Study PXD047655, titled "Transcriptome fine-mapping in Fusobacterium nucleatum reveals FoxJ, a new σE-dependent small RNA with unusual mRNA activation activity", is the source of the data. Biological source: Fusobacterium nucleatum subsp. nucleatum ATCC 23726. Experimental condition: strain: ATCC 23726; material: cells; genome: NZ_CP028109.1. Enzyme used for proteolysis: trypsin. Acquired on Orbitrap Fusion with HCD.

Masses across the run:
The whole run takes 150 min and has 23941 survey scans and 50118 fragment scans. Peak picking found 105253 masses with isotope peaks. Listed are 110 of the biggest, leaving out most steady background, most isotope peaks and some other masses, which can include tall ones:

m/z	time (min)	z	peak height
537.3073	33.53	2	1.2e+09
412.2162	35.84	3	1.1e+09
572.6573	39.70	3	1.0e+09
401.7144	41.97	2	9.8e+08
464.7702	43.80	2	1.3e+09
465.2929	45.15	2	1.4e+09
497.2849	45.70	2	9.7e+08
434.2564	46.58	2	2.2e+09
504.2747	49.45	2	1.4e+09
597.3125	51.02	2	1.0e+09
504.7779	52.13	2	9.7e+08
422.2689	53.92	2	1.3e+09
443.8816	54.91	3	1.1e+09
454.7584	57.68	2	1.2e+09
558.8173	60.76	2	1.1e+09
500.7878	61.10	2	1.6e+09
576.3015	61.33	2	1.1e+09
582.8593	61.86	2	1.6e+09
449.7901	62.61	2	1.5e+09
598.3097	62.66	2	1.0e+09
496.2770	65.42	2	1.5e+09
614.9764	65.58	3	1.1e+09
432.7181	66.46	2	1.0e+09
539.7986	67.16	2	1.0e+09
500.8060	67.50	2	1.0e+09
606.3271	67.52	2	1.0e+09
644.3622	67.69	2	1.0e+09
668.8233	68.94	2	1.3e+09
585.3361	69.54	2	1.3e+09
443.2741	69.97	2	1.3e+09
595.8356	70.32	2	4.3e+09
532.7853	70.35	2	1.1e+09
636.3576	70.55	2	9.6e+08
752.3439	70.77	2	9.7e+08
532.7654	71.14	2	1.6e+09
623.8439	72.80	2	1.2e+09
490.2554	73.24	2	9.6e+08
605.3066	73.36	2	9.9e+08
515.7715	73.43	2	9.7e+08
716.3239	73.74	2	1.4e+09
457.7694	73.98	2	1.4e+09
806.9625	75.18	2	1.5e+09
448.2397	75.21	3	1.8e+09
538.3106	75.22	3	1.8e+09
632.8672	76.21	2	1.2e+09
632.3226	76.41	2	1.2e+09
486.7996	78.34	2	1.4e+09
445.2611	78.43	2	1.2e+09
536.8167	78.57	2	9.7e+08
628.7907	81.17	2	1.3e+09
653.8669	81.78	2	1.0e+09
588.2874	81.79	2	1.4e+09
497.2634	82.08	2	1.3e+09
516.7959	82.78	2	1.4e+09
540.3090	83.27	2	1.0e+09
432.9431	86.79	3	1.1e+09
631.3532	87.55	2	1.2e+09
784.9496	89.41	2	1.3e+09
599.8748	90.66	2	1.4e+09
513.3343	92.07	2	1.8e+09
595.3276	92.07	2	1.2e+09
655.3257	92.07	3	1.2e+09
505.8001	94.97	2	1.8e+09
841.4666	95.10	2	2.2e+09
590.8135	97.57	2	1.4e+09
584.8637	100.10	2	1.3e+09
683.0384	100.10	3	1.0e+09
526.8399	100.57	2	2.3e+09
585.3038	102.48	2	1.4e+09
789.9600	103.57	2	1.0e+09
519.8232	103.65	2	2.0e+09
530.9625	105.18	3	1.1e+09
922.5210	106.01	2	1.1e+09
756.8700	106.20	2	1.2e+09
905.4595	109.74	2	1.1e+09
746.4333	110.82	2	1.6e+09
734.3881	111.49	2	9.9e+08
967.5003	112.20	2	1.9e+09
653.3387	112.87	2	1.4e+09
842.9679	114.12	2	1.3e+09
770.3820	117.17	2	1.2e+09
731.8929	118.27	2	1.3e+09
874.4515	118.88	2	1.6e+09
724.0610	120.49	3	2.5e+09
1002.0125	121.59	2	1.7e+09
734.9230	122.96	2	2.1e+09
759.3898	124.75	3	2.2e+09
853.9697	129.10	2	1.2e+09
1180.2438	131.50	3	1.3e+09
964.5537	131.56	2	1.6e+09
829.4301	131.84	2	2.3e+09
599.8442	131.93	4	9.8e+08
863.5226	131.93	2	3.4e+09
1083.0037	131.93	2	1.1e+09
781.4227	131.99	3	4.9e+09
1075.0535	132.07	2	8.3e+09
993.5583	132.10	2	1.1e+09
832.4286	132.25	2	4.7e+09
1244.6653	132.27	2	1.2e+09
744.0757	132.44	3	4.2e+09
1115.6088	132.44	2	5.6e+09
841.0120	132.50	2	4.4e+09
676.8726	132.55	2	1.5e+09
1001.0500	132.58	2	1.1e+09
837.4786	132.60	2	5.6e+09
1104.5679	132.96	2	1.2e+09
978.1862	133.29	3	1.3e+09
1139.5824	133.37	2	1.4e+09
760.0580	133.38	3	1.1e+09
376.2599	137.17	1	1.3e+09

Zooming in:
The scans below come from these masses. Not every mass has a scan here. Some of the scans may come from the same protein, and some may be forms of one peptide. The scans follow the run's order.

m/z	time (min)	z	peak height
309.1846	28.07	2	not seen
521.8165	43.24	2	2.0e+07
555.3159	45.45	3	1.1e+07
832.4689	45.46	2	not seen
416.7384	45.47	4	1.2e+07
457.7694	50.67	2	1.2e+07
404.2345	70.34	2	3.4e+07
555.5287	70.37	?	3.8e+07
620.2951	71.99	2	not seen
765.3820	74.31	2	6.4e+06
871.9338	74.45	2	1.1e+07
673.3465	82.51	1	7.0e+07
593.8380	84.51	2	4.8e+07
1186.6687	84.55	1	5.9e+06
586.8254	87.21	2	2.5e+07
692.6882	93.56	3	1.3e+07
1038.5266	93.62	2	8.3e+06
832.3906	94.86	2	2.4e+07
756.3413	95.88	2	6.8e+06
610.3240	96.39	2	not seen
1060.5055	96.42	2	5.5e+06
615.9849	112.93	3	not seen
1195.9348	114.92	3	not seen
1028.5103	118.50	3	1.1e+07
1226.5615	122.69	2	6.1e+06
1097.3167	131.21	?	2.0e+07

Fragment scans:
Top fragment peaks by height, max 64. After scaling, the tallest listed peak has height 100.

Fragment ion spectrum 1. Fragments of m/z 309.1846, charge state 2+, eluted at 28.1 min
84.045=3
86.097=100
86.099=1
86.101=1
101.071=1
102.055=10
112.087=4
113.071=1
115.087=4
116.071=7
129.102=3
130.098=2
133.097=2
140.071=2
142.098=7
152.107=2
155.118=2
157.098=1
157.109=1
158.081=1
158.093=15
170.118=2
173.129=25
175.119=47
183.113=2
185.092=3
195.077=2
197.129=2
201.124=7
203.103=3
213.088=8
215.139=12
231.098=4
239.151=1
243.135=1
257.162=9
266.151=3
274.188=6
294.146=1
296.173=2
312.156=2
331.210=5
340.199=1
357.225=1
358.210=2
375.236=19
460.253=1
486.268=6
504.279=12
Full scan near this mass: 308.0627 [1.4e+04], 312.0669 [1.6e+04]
Candidate: LSVGGGK (75%); alternatively other (25%)
From: Autotransporter outer membrane beta-barrel domain-containing protein (EII28_12025, A0A3P1VL65), if the peptide is right
Peak identities: y6 504.279; b2 201.124; y1-H2O 129.102; y6-H2O 486.268; b2-H2O 183.113; a2 173.129; internal-VG 157.098; Imm-L/I 86.097

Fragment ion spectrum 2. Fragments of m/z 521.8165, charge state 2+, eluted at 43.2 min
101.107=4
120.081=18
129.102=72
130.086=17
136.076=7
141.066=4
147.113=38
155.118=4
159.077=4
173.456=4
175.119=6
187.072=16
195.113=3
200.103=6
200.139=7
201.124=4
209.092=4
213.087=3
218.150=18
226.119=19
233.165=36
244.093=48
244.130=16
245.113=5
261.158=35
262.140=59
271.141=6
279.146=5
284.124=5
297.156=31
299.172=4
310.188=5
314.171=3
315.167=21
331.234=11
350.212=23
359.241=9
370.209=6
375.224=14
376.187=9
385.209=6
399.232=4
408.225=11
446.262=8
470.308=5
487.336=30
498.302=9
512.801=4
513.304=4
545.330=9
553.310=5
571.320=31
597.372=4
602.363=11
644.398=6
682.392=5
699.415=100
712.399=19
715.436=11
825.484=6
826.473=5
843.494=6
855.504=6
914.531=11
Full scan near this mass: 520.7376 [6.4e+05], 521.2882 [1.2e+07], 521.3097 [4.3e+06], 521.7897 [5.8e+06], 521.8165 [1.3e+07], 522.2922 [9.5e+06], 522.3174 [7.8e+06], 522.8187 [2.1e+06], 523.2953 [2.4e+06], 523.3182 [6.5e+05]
Candidate: KAQAVVDIAK (99%)
From: ABC transporter, substrate-binding protein (HMPREF0397_1683, D5REP8)
Peak identities: y1 147.113; y2 218.150; y3 331.234; y4 446.262; y5 545.330; y6 644.398; y7 715.436; y8 843.494; y9 914.531; b2 200.139; b4 399.232; b5 498.302; b6 597.372; b7 712.399; b8 825.484; y1-H2O 129.102; y1-NH3 130.086; y2-NH3 201.124; y8-NH3 826.473; b3-H2O 310.188; a1 101.107; a5 470.308; parent-NH3^2 513.304; internal-AQA 271.141; internal-QAV 299.172; internal-VVD 314.171; internal-AQAV 370.209; internal-AVVD 385.209

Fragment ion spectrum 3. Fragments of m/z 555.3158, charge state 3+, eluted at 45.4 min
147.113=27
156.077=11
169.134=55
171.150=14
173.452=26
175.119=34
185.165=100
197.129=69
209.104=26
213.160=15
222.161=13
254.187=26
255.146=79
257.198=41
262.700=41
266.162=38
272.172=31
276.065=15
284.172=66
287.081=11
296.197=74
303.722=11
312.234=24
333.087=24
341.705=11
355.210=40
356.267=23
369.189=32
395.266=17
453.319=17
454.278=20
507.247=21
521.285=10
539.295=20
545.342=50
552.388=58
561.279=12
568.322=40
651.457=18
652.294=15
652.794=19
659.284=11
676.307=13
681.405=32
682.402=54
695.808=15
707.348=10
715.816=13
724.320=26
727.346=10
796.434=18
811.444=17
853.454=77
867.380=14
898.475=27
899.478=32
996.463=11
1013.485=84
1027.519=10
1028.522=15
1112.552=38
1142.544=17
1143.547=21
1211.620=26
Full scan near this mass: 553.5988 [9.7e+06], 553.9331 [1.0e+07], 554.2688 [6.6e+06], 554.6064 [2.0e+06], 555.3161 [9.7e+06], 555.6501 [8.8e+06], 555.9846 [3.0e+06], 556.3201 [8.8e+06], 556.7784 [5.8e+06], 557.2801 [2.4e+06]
Candidate: KKPVVVC(+57.02)GDLNVAHK (99%)
From: Exodeoxyribonuclease III (xth, D5RE30)
Peak identities: y1 147.113; y2 284.172; y3 355.210; y4 454.278; y5 568.322; y6 681.405; y7 796.434; y8 853.454; y9 1013.485; y9^2 507.247; y10 1112.552; y11 1211.620; b2 257.198; b4 453.319; b5 552.388; b6 651.457; y2-H2O 266.162; y9-NH3 996.463; internal-PVV 296.197; internal-C(+57.02)GD 333.087; internal-PVVV 395.266

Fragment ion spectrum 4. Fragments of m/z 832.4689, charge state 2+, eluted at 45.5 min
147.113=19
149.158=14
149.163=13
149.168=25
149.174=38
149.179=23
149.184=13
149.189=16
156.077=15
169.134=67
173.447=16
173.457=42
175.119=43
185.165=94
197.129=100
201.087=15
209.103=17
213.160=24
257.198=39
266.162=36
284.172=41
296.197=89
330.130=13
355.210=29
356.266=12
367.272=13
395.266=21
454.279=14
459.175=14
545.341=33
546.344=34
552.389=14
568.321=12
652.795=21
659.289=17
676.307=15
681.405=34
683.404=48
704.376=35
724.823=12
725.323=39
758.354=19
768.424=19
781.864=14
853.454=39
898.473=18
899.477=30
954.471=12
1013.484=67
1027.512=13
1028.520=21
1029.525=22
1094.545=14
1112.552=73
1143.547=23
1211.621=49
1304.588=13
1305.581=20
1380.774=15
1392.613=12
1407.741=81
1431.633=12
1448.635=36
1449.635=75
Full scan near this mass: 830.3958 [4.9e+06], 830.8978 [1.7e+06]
Same neutral mass as scan 3, at another charge and at about the same time. Shared peaks include scan 3's y3, y4, y5, y6, y8, y9, y10 and y11.
Candidate: KKPVVVC(+57.02)GDLNVAHK (99%)
From: Exodeoxyribonuclease III (xth, D5RE30)
Peak identities: y1 147.113; y2 284.172; y3 355.210; y4 454.279; y5 568.321; y6 681.405; y8 853.454; y9 1013.484; y10 1112.552; y11 1211.621; y13 1407.741; y13^2 704.376; y14^2 768.424; b2 257.198; b5 552.389; b13 1380.774; y2-H2O 266.162; y10-H2O 1094.545; internal-PVV 296.197; internal-PVVV 395.266

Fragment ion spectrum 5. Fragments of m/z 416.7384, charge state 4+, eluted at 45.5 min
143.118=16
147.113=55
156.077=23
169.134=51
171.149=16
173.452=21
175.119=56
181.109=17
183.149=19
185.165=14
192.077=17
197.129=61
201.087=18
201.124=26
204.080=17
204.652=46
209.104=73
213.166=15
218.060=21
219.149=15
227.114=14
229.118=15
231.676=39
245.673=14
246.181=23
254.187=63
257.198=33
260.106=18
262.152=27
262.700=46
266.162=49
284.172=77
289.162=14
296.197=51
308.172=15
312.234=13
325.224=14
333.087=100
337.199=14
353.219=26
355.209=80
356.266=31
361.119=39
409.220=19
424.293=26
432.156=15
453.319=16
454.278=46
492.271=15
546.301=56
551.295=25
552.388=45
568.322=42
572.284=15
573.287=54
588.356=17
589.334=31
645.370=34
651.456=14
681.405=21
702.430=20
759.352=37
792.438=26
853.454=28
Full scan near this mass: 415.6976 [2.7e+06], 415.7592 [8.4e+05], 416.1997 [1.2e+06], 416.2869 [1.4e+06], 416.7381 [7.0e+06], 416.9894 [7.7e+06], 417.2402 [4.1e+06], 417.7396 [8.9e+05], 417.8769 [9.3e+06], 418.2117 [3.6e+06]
Same neutral mass as scan 3, at another charge and at about the same time. Shared peaks include that scan's b6, y1, y2, y3, y4, y5, y6 and y8.
Candidate: KKPVVVC(+57.02)GDLNVAHK (99%)
From: Exodeoxyribonuclease III (xth, D5RE30)
Peak identities: y1 147.113; y2 284.172; y3 355.209; y4 454.278; y5 568.322; y6 681.405; y8 853.454; b2 257.198; b4 453.319; b5 552.388; b6 651.456; b9^2 492.271; y2-H2O 266.162; y3-H2O 337.199; y5-NH3 551.295; internal-PVV 296.197; internal-VAH 308.172; internal-KPV 325.224; internal-C(+57.02)GD 333.087; internal-KPVV 424.293; internal-VC(+57.02)GD 432.156

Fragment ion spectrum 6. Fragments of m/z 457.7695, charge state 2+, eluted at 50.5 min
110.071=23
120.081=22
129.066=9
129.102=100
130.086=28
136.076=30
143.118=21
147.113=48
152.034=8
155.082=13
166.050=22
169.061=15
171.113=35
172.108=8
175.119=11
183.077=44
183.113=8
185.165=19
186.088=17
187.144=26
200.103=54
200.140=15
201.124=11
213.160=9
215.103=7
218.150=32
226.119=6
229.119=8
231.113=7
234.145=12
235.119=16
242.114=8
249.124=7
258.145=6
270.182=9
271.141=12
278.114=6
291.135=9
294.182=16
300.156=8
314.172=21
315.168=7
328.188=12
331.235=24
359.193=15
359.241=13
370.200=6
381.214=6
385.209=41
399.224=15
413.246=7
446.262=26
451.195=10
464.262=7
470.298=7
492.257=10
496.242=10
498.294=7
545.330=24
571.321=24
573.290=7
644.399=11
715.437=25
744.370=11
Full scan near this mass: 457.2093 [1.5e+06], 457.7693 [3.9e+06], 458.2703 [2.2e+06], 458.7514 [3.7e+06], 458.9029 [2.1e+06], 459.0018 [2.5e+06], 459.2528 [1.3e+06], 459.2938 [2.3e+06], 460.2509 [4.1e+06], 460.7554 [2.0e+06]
Relative to scan 2, this peptide measures about 128.09 Da lighter. Recurring here: scan 2's y1, y2, y3, y4, y5, y6 and y7. Moved by the same mass: scan 2's b4 to 271.141 (b3 here).
Candidate: AQAVVDIAK (99%)
From: ABC transporter, substrate-binding protein (HMPREF0397_1683, D5REP8)
Peak identities: y1 147.113; y2 218.150; y3 331.235; y4 446.262; y5 545.330; y6 644.399; y7 715.437; b2 200.103; b3 271.141; y1-H2O 129.102; y1-NH3 130.086; y2-H2O 200.140; y2-NH3 201.124; y8-H2O^2 413.246; b2-NH3 183.077; a2 172.108; internal-AVV 270.182; internal-DIA 300.156; internal-VVD 314.172; internal-VDI 328.188; internal-AVVD 385.209; internal-VDIA 399.224

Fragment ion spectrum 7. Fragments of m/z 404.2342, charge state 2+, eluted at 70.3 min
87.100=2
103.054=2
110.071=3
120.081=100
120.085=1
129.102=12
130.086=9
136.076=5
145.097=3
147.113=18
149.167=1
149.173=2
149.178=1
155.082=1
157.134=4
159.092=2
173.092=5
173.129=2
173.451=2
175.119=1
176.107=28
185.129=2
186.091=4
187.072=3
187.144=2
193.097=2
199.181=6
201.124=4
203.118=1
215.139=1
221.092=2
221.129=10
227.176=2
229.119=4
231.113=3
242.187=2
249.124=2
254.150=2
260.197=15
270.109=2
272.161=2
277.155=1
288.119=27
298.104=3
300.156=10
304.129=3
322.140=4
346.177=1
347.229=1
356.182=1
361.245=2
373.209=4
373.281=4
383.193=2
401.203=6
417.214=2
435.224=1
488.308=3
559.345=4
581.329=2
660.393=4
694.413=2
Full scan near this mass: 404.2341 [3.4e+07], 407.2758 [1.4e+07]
Candidate: FTADLLK (99%)
From: ABC transporter, substrate-binding protein (HMPREF0397_1683, D5REP8)
Peak identities: y1 147.113; y2 260.197; y3 373.281; y4 488.308; y5 559.345; y6 660.393; b2 249.124; y1-H2O 129.102; y1-NH3 130.086; y2-H2O 242.187; b2-H2O 231.113; a2 221.129; internal-TA-CO 145.097; internal-TA-H2O 155.082; internal-TA 173.092; internal-AD 187.072; internal-LL-CO 199.181; internal-DL-CO 201.124; internal-LL 227.176; internal-DL 229.119; internal-TAD-H2O 270.109; internal-TAD 288.119; internal-ADL 300.156; internal-TADL 401.203; Imm-F 120.081

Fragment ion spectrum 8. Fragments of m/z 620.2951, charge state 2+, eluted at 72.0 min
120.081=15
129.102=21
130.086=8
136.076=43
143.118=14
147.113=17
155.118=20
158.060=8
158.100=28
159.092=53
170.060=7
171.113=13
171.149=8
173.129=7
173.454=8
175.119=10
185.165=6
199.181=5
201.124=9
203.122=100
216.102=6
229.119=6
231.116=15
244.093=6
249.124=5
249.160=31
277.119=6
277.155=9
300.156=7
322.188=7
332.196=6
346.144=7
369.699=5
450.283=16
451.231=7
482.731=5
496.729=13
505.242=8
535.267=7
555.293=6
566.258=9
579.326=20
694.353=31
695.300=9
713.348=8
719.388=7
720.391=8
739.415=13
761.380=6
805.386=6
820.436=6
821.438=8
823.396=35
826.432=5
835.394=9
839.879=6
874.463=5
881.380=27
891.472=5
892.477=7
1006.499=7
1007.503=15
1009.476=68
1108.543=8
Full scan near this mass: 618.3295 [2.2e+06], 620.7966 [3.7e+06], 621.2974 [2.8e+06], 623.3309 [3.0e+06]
Candidate: MVWEDEFRK (99%)
From: Exodeoxyribonuclease III (xth, D5RE30)
Peak identities: y1 147.113; y3 450.283; y4 579.326; y5 694.353; y6 823.396; y7 1009.476; y7^2 505.242; y8 1108.543; b2 231.116; y1-H2O 129.102; y1-NH3 130.086; y6-H2O 805.386; y7-NH3^2 496.729; a2 203.122; internal-EF-CO 249.124; internal-EF 277.119; Imm-F 120.081; Imm-W 159.092

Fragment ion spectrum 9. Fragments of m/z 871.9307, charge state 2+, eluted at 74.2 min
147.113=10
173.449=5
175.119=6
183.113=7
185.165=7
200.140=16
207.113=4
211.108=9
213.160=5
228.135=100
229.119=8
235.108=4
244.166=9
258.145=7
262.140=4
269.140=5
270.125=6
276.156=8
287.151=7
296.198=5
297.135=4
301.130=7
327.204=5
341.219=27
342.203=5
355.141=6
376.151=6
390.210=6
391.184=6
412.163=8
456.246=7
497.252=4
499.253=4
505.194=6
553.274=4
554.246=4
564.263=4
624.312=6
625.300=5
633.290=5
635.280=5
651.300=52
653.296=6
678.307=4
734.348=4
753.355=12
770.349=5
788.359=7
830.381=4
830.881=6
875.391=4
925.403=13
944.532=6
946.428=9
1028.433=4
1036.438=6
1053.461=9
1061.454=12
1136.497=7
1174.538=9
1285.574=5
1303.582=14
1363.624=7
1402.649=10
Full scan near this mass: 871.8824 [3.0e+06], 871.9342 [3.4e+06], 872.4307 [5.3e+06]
Candidate: INIVEIDASHPYDEK (70%); alternatively LNIVEIDASHPYDEK (30%)
From: ABC transporter, substrate-binding protein (HMPREF0397_1683, D5REP8)
Peak identities (top candidate): y1 147.113; y2 276.156; y3 391.184; y4 554.246; y5 651.300; y6 788.359; y7 875.391; y8 946.428; y9 1061.454; y10 1174.538; y11 1303.582; y12 1402.649; b2 228.135; b3 341.219; y2-H2O 258.145; y5-H2O 633.290; y6-H2O 770.349; y11-H2O 1285.574; b2-NH3 211.108; a2 200.140; internal-IV-CO 185.165; internal-IV 213.160; internal-VE 229.119; internal-NIV 327.204; internal-IVE 342.203; internal-PYD 376.151; internal-NIVE 456.246; internal-PYDE 505.194

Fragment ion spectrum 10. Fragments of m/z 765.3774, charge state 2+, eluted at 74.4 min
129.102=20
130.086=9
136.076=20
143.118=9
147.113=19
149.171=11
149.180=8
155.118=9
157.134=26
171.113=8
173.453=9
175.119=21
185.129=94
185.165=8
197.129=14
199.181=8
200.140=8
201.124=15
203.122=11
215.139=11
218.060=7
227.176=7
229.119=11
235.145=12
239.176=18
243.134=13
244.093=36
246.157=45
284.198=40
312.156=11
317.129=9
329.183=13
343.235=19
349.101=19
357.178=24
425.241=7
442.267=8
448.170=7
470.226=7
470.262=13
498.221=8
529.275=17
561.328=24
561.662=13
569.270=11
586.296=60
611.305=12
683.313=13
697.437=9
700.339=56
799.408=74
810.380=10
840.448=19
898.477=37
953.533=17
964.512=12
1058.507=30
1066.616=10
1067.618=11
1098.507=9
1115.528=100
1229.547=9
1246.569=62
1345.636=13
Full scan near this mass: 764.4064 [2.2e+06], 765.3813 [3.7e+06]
Candidate: IAVMGC(+57.02)VVNGPGEAR (90%)
From: 4-hydroxy-3-methylbut-2-en-1-yl diphosphate synthase (flavodoxin) (ispG, Q8RG40)
Peak identities: y1 175.119; y2 246.157; y5 529.275; y6 586.296; y7 700.339; y8 799.408; y9 898.477; y10 1058.507; y11 1115.528; y12 1246.569; y13 1345.636; b2 185.129; b3 284.198; y6-NH3 569.270; y7-NH3 683.313; y11-NH3 1098.507; y12-NH3 1229.547; a2 157.134; internal-AV-CO 143.118; internal-AV 171.113; internal-GC(+57.02) 218.060; internal-GC(+57.02)V 317.129; internal-MGC(+57.02) 349.101; internal-VMGC(+57.02) 448.170

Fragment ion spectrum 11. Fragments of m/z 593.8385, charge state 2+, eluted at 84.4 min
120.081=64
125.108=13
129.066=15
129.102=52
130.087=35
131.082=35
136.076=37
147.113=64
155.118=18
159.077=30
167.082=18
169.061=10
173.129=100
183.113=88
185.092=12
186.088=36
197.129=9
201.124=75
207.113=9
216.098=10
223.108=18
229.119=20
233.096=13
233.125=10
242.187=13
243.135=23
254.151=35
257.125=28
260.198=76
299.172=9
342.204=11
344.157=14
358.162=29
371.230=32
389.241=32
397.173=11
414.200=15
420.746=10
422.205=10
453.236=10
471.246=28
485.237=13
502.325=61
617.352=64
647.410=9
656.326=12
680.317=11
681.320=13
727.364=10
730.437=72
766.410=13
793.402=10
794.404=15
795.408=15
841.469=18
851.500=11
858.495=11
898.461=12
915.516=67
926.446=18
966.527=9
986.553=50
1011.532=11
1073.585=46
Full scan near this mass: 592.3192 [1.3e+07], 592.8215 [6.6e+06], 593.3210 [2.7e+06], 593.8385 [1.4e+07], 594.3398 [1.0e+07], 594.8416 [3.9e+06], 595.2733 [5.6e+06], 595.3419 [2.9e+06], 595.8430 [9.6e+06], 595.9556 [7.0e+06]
Candidate: LSAGQLDLELK (99%)
From: Exodeoxyribonuclease III (xth, D5RE30)
Peak identities: y1 147.113; y2 260.198; y3 389.241; y4 502.325; y5 617.352; y6 730.437; y7 858.495; y8 915.516; y9 986.553; y10 1073.585; b2 201.124; y1-H2O 129.102; y1-NH3 130.087; y2-H2O 242.187; y3-H2O 371.230; y7-NH3 841.469; y7-H2O^2 420.746; b2-H2O 183.113; b3-H2O 254.151; a2 173.129; internal-AG 129.066; internal-SA-CO 131.082; internal-SA 159.077; internal-GQ 186.088; internal-SAG 216.098; internal-LD 229.119; internal-LE 243.135; internal-AGQ 257.125; internal-GQL 299.172; internal-LDL 342.204; internal-SAGQ 344.157; internal-DLE 358.162; internal-GQLD 414.200; internal-LDLE 471.246

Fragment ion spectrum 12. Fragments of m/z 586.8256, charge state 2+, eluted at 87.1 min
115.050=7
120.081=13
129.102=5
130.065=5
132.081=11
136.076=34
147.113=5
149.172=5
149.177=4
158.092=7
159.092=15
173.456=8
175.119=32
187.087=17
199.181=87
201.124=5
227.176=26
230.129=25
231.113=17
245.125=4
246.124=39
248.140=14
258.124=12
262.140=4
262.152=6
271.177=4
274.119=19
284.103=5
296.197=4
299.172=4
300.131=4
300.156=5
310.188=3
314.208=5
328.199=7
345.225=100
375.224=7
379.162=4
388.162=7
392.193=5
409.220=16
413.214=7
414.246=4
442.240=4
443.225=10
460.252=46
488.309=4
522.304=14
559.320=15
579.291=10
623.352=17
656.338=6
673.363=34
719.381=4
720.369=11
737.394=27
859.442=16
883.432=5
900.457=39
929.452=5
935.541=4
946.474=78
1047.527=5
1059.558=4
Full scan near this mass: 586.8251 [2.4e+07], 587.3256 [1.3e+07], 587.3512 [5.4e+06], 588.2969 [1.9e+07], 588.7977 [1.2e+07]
Candidate: LISWNVN(+0.98)GIR (99%)
From: Exodeoxyribonuclease III (xth, D5RE30)
Peak identities: y1 175.119; y3 345.225; y4 460.252; y5 559.320; y6 673.363; y7 859.442; y8 946.474; y9 1059.558; b2 227.176; b3 314.208; y1-NH3 158.092; y2-NH3 271.177; y3-NH3 328.199; y4-H2O 442.240; y4-NH3 443.225; y6-NH3 656.338; y8-NH3 929.452; b3-H2O 296.197; a2 199.181; internal-IS 201.124; internal-SW-CO 246.124; internal-SW 274.119; internal-SWN 388.162; Imm-W 159.092

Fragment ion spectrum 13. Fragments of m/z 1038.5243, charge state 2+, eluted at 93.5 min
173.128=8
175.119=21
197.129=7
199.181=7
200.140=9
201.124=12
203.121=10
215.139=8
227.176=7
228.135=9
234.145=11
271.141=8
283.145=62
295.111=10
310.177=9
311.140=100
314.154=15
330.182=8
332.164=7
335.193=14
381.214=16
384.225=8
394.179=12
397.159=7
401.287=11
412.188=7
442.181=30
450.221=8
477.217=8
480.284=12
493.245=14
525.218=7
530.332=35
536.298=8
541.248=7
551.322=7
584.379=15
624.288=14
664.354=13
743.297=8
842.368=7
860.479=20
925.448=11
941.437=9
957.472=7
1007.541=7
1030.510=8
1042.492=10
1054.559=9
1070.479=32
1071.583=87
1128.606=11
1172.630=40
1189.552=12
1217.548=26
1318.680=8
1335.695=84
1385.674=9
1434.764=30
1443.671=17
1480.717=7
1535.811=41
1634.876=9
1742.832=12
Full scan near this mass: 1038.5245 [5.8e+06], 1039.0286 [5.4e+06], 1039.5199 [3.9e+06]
Candidate: FYMVTVYTPNSKDELLR (99%)
From: Exodeoxyribonuclease III (xth, D5RE30)
Peak identities: y1 175.119; y3 401.287; y4 530.332; y7 860.479; y9 1071.583; y9^2 536.298; y10 1172.630; y11 1335.695; y12 1434.764; y13 1535.811; y14 1634.876; b2 311.140; b3 442.181; b4 541.248; y9-NH3 1054.559; b5-H2O 624.288; a2 283.145; internal-VT-CO 173.128; internal-LL-CO 199.181; internal-VT 201.124; internal-LL 227.176; internal-YM 295.111; internal-MVT-H2O 314.154; internal-MVT 332.164; internal-YMV 394.179

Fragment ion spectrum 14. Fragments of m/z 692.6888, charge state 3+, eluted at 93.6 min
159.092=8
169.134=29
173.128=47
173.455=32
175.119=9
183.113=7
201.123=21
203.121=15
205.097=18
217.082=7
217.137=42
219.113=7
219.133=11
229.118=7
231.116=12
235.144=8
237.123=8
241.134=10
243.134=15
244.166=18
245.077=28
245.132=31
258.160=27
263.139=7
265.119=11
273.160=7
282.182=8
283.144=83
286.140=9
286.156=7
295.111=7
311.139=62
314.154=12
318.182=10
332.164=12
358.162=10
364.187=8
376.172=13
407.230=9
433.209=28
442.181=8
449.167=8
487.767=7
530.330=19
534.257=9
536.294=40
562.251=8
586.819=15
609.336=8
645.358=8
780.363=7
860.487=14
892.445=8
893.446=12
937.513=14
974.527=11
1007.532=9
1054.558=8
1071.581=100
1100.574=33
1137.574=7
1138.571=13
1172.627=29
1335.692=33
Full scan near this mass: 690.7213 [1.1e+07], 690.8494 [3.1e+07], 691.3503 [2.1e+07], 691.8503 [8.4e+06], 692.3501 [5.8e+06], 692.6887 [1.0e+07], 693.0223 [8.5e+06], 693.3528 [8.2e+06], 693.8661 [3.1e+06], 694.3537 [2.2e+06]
Same neutral mass as scan 13, in a different charge state and at about the same time. The peaks in common include that scan's b3, y1, y4, y7, y9, y9^2, y10 and y11.
Candidate: FYMVTVYTPNSKDELLR (99%)
From: Exodeoxyribonuclease III (xth, D5RE30)
Peak identities: y1 175.119; y4 530.330; y5 645.358; y7 860.487; y8 974.527; y8^2 487.767; y9 1071.581; y9^2 536.294; y10 1172.627; y10^2 586.819; y11 1335.692; b2 311.139; b3 442.181; y9-NH3 1054.558; a2 283.144; internal-MVT-H2O 314.154; internal-MVT 332.164; internal-DEL 358.162; internal-TVY 364.187

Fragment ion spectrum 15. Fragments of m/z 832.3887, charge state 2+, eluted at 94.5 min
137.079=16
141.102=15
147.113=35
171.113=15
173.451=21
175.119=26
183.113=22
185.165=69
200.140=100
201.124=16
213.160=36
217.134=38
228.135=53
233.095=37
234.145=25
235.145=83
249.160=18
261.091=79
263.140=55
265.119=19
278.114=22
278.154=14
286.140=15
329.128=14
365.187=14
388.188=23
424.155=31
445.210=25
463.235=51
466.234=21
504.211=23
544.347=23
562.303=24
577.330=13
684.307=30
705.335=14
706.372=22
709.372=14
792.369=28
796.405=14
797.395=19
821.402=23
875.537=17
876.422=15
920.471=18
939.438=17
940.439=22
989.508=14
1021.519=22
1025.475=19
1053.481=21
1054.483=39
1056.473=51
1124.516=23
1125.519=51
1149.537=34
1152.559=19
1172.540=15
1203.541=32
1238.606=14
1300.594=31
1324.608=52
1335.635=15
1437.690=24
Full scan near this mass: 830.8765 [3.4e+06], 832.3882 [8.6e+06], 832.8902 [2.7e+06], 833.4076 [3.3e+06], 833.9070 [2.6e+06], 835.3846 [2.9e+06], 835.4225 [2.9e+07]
Candidate: VYTPFGSDISMTMSK (99%)
From: ABC transporter, substrate-binding protein (HMPREF0397_1683, D5REP8)
Peak identities: y1 147.113; y2 234.145; y3 365.187; y4 466.234; y6 684.307; y7 797.395; y10 1056.473; y11 1203.541; y12 1300.594; b2 263.140; a2 235.145; internal-PFGSD 504.211
Probable second peptide in the scan: MEYLANFSGEVNMR (2+), giving y1 175.119; b2 261.091; b3 424.155; y6 705.335; y7 792.369; y8 939.438; y9 1053.481; y10 1124.516

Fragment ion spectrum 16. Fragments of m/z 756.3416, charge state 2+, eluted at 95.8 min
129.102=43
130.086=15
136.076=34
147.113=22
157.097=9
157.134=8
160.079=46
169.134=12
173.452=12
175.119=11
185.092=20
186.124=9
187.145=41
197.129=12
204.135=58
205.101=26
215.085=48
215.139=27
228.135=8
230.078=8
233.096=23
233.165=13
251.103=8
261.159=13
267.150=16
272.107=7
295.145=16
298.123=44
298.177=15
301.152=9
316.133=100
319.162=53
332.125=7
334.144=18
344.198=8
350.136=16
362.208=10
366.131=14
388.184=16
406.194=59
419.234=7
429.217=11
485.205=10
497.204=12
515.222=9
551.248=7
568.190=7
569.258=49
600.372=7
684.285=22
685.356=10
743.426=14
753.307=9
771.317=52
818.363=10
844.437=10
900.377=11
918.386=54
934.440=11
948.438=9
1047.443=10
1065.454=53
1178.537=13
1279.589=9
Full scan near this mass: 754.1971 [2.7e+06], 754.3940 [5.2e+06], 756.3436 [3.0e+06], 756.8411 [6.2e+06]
Candidate: MTTLFFSDYSN(+0.98)GK (80%); alternatively MTTIFFSDYSN(+0.98)GK (20%)
From: ABC transporter, substrate-binding protein (HMPREF0397_1683, D5REP8)
Peak identities (top candidate): y1 147.113; y2 204.135; y3 319.162; y4 406.194; y5 569.258; y6 684.285; y7 771.317; y8 918.386; y9 1065.454; y10 1178.537; y11 1279.589; b2 233.096; b3 334.144; y1-H2O 129.102; y1-NH3 130.086; y2-H2O 186.124; y3-H2O 301.152; y4-H2O 388.184; y5-H2O 551.248; y7-H2O 753.307; y8-H2O 900.377; y9-H2O 1047.443; b2-H2O 215.085; b3-H2O 316.133; b4-H2O 429.217; a2 205.101; internal-TL-CO 187.145; internal-TL-H2O 197.129; internal-TL 215.139; internal-LF-CO 233.165; internal-YS 251.103; internal-LF 261.159; internal-FF-CO 267.150; internal-FF 295.145; internal-FSD-H2O 332.125; internal-TLF-H2O 344.198; internal-FSD 350.136; internal-TLF 362.208; internal-SDY 366.131; internal-FFSD 497.204; Imm-Y 136.076

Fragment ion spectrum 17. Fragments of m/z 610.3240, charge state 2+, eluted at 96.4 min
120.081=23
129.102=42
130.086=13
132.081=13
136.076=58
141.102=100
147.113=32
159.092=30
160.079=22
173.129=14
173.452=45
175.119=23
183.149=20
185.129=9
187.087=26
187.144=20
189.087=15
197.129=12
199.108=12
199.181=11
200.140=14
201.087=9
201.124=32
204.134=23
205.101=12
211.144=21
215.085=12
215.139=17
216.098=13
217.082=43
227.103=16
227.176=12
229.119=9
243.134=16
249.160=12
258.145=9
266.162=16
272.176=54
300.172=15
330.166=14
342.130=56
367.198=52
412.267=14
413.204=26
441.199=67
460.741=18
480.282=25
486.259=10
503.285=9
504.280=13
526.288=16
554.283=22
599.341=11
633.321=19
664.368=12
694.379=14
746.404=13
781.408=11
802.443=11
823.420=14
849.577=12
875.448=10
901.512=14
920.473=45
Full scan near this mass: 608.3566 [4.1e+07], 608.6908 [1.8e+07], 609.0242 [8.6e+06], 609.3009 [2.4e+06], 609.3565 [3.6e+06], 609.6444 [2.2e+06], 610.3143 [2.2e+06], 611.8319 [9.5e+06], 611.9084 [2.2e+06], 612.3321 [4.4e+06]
Candidate: IWPEDVIYGK (99%)
From: ABC transporter, substrate-binding protein (HMPREF0397_1683, D5REP8)
Peak identities: y1 147.113; y2 204.134; y3 367.198; y4 480.282; y6 694.379; y7 823.420; y8 920.473; y8^2 460.741; b2 300.172; y1-H2O 129.102; y1-NH3 130.086; a2 272.176; internal-PED 342.130; internal-PEDV 441.199; internal-PEDVI 554.283; Imm-Y 136.076; Imm-W 159.092

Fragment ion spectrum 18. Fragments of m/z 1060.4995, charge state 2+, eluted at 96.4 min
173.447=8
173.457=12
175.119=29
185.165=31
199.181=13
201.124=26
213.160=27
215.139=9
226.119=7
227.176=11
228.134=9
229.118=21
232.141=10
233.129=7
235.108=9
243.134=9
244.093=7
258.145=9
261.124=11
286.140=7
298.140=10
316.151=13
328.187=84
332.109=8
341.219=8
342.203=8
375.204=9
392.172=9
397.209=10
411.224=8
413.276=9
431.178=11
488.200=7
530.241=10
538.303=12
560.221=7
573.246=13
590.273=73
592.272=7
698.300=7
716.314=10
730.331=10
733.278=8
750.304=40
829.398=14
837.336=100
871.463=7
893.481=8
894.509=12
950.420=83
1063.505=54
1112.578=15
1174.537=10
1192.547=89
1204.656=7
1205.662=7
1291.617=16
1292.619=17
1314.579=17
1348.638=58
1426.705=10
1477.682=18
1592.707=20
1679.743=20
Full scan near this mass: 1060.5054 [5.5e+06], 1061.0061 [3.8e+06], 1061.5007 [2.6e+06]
Candidate: VLDLSDEGVEIISC(+57.02)PTC(+57.02)GR (99%)
From: 4-hydroxy-3-methylbut-2-en-1-yl diphosphate synthase (flavodoxin) (ispG, Q8RG40)
Peak identities: y1 175.119; y2 232.141; y3 392.172; y5 590.273; y6 750.304; y7 837.336; y8 950.420; y9 1063.505; y10 1192.547; y11 1291.617; y12 1348.638; y13 1477.682; y14 1592.707; y15 1679.743; b2 213.160; b3 328.187; b8 829.398; y5-NH3 573.246; y6-NH3 733.278; y10-H2O 1174.537; a2 185.165; internal-II-CO 199.181; internal-LS 201.124; internal-EI-CO 215.139; internal-II 227.176; internal-LD 229.118; internal-EI 243.134; internal-EGV 286.140; internal-DLS-H2O 298.140; internal-DLS 316.151; internal-SDE 332.109; internal-LDL 342.203; internal-DLSD 431.178; y11 M+1 1292.619

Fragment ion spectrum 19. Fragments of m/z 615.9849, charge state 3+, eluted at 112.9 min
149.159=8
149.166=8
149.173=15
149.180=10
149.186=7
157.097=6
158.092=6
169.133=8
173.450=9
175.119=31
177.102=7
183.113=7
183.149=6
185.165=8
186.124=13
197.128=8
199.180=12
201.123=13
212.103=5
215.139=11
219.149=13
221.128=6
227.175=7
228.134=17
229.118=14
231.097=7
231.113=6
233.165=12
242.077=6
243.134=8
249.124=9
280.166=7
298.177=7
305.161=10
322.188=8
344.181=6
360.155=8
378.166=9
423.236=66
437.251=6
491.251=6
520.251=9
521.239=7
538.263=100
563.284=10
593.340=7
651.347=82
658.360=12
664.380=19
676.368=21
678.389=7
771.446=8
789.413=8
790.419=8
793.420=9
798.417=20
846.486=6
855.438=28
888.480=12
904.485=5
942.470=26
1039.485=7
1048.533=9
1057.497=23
Candidate: GKFTELLDSGFIDTFR (99%)
From: Exodeoxyribonuclease III (xth, D5RE30)
Peak identities: y1 175.119; y2 322.188; y3 423.236; y4 538.263; y5 651.347; y6 798.417; y7 855.438; y8 942.470; y9 1057.497; b2 186.124; b5 563.284; b6 676.368; b8 904.485; b10 1048.533; y1-NH3 158.092; y2-NH3 305.161; y4-H2O 520.251; y4-NH3 521.239; y9-H2O 1039.485; b6-H2O 658.360; b7-H2O 771.446; internal-LL-CO 199.180; internal-LD-CO 201.123; internal-EL-CO 215.139; internal-FT-CO 221.128; internal-LL 227.175; internal-LD 229.118; internal-TE 231.097; internal-FT-H2O 231.113; internal-EL 243.134; internal-FT 249.124; internal-TEL 344.181; internal-FTE-H2O 360.155; internal-FTE 378.166; internal-FTEL 491.251

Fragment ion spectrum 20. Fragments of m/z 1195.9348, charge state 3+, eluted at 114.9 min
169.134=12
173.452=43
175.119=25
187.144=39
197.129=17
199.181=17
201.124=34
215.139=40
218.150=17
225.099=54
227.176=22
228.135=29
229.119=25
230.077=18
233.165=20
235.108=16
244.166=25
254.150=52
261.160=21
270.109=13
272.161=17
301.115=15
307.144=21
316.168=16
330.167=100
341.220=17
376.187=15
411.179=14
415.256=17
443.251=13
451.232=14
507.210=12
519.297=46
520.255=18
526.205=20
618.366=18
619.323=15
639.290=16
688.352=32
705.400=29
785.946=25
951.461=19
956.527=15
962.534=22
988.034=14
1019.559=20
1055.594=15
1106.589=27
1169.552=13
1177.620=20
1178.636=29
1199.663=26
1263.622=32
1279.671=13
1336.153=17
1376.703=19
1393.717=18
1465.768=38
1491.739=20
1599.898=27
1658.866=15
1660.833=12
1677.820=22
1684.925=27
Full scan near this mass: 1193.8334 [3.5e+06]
Candidate: unknown
Part of the spectrum fits: TIDIYDFENTASGGSLSVGMLAK (2+), giving b2 215.139; y2 218.150; b3 330.167; b4 443.251; y5 519.297; y6 618.366; y7 705.400; y10 962.534; y11 1019.559; y12 1106.589; y13 1177.620

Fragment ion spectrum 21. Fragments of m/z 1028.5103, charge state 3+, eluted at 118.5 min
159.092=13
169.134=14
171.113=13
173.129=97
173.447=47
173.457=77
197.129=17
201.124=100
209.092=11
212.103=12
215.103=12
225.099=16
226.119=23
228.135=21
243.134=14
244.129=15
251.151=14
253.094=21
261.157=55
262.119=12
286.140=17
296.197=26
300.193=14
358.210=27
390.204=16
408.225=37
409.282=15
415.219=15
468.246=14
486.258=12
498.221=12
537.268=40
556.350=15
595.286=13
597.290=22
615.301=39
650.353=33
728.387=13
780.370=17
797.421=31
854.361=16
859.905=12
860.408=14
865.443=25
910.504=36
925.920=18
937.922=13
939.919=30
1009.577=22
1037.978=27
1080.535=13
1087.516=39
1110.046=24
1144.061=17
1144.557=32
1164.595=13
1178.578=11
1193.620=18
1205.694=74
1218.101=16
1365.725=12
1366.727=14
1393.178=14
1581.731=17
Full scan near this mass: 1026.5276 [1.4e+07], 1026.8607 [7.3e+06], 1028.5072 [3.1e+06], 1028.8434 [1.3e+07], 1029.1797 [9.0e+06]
Candidate: SLVDAEIHSQIEGSDHC(+57.02)PVVLFLEFNK (99%)
From: Exodeoxyribonuclease III (xth, D5RE30)
Peak identities: y2 261.157; y3 408.225; y4 537.268; y5 650.353; y6 797.421; y7 910.504; y8 1009.577; y10 1205.694; y11 1365.725; y19^2 1110.046; y20^2 1178.578; b2 201.124; b3 300.193; b4 415.219; b5 486.258; b6 615.301; b7 728.387; b8 865.443; b10 1080.535; b11 1193.620; b15 1581.731; b16^2 859.905; b17^2 939.919; b19^2 1037.978; b20^2 1087.516; b21^2 1144.061; y2-NH3 244.129; b5-H2O 468.246; b6-H2O 597.290; a2 173.129; internal-PV-CO 169.134; internal-PV 197.129; internal-VD 215.103; internal-HS 225.099; internal-EI 243.134; internal-IH 251.151; internal-DH 253.094; internal-FN 262.119; internal-VDA 286.140; internal-PVV 296.197; internal-FLE 390.204; internal-PVVL 409.282; internal-PVVLF 556.350; b16^2 M+1 860.408; b21^2 M+1 1144.557; y11 M+1 1366.727

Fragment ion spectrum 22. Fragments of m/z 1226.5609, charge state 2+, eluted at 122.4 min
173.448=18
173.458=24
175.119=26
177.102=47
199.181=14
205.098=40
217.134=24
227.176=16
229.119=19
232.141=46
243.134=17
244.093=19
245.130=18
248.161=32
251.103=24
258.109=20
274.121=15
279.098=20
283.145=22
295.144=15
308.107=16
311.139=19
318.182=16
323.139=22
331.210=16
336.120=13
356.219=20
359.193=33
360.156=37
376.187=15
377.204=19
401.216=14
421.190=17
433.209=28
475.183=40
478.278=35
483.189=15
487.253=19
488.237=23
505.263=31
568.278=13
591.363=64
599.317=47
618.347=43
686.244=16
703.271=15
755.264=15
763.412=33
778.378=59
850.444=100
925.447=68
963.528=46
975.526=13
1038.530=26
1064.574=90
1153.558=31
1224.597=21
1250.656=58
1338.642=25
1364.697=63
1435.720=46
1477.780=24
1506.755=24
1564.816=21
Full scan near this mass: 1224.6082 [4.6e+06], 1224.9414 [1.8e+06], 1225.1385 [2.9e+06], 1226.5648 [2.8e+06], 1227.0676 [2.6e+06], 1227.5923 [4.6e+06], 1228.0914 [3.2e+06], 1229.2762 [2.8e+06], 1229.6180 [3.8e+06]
Candidate: GFLDYFNEQNADIFC(+57.02)LQETK (99%)
From: Exodeoxyribonuclease III (xth, D5RE30)
Peak identities: y2 248.161; y3 377.204; y4 505.263; y5 618.347; y6 778.378; y7 925.447; y8 1038.530; y9 1153.558; y10 1224.597; y11 1338.642; b2 205.098; b3 318.182; b4 433.209; y3-H2O 359.193; y4-H2O 487.253; y4-NH3 488.237; a2 177.102; internal-FLD 376.187; internal-IFC(+57.02) 421.190

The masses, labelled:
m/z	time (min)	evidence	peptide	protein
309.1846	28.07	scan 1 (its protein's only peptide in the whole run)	LSVGGGK (uncertain)	Autotransporter outer membrane beta-barrel domain-containing protein (A0A3P1VL65), if the peptide is right (rests on one peptide)
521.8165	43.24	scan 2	KAQAVVDIAK	ABC transporter, substrate-binding protein (D5REP8)
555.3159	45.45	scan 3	KKPVVVC(+57.02)GDLNVAHK	xth
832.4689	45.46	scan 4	KKPVVVC(+57.02)GDLNVAHK	xth
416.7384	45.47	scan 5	KKPVVVC(+57.02)GDLNVAHK	xth
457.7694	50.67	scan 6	AQAVVDIAK	ABC transporter, substrate-binding protein (D5REP8)
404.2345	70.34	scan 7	FTADLLK	ABC transporter, substrate-binding protein (D5REP8)
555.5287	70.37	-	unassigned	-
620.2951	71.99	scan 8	MVWEDEFRK	xth
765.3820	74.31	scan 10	IAVMGC(+57.02)VVNGPGEAR	ispG
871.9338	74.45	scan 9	INIVEIDASHPYDEK (I or L uncertain)	ABC transporter, substrate-binding protein (D5REP8)
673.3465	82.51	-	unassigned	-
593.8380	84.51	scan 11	LSAGQLDLELK	xth
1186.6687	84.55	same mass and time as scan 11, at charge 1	LSAGQLDLELK	xth
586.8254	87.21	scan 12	LISWNVN(+0.98)GIR	xth
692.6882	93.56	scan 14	FYMVTVYTPNSKDELLR	xth
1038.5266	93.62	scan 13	FYMVTVYTPNSKDELLR	xth
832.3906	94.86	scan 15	VYTPFGSDISMTMSK	ABC transporter, substrate-binding protein (D5REP8)
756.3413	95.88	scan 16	MTTLFFSDYSN(+0.98)GK (I or L uncertain)	ABC transporter, substrate-binding protein (D5REP8)
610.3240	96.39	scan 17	IWPEDVIYGK	ABC transporter, substrate-binding protein (D5REP8)
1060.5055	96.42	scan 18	VLDLSDEGVEIISC(+57.02)PTC(+57.02)GR	ispG
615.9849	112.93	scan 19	GKFTELLDSGFIDTFR	xth
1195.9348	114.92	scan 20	unassigned	-
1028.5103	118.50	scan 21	SLVDAEIHSQIEGSDHC(+57.02)PVVLFLEFNK	xth
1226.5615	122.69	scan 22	GFLDYFNEQNADIFC(+57.02)LQETK	xth
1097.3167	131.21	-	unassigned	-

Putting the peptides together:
- Scans 2, 6, 7, 9, 15, 16 and 17: 7 peptides of ABC transporter, substrate-binding protein (HMPREF0397_1683, D5REP8). These scans cover residues 63-77, 92-111, 117-144 and 185-191 of its 310 residues.
- Scans 3, 4, 5, 8, 11, 12, 13, 14, 19, 21 and 22: 8 peptides of Exodeoxyribonuclease III (xth, D5RE30). These scans cover residues 3-12, 18-48, 99-115, 120-128, 136-150, 172-187 and 227-253 of its 253 residues.
- Scans 10 and 18: 2 peptides of 4-hydroxy-3-methylbut-2-en-1-yl diphosphate synthase (flavodoxin) (ispG, Q8RG40). These scans cover residues 250-268 and 293-307 of its 354 residues.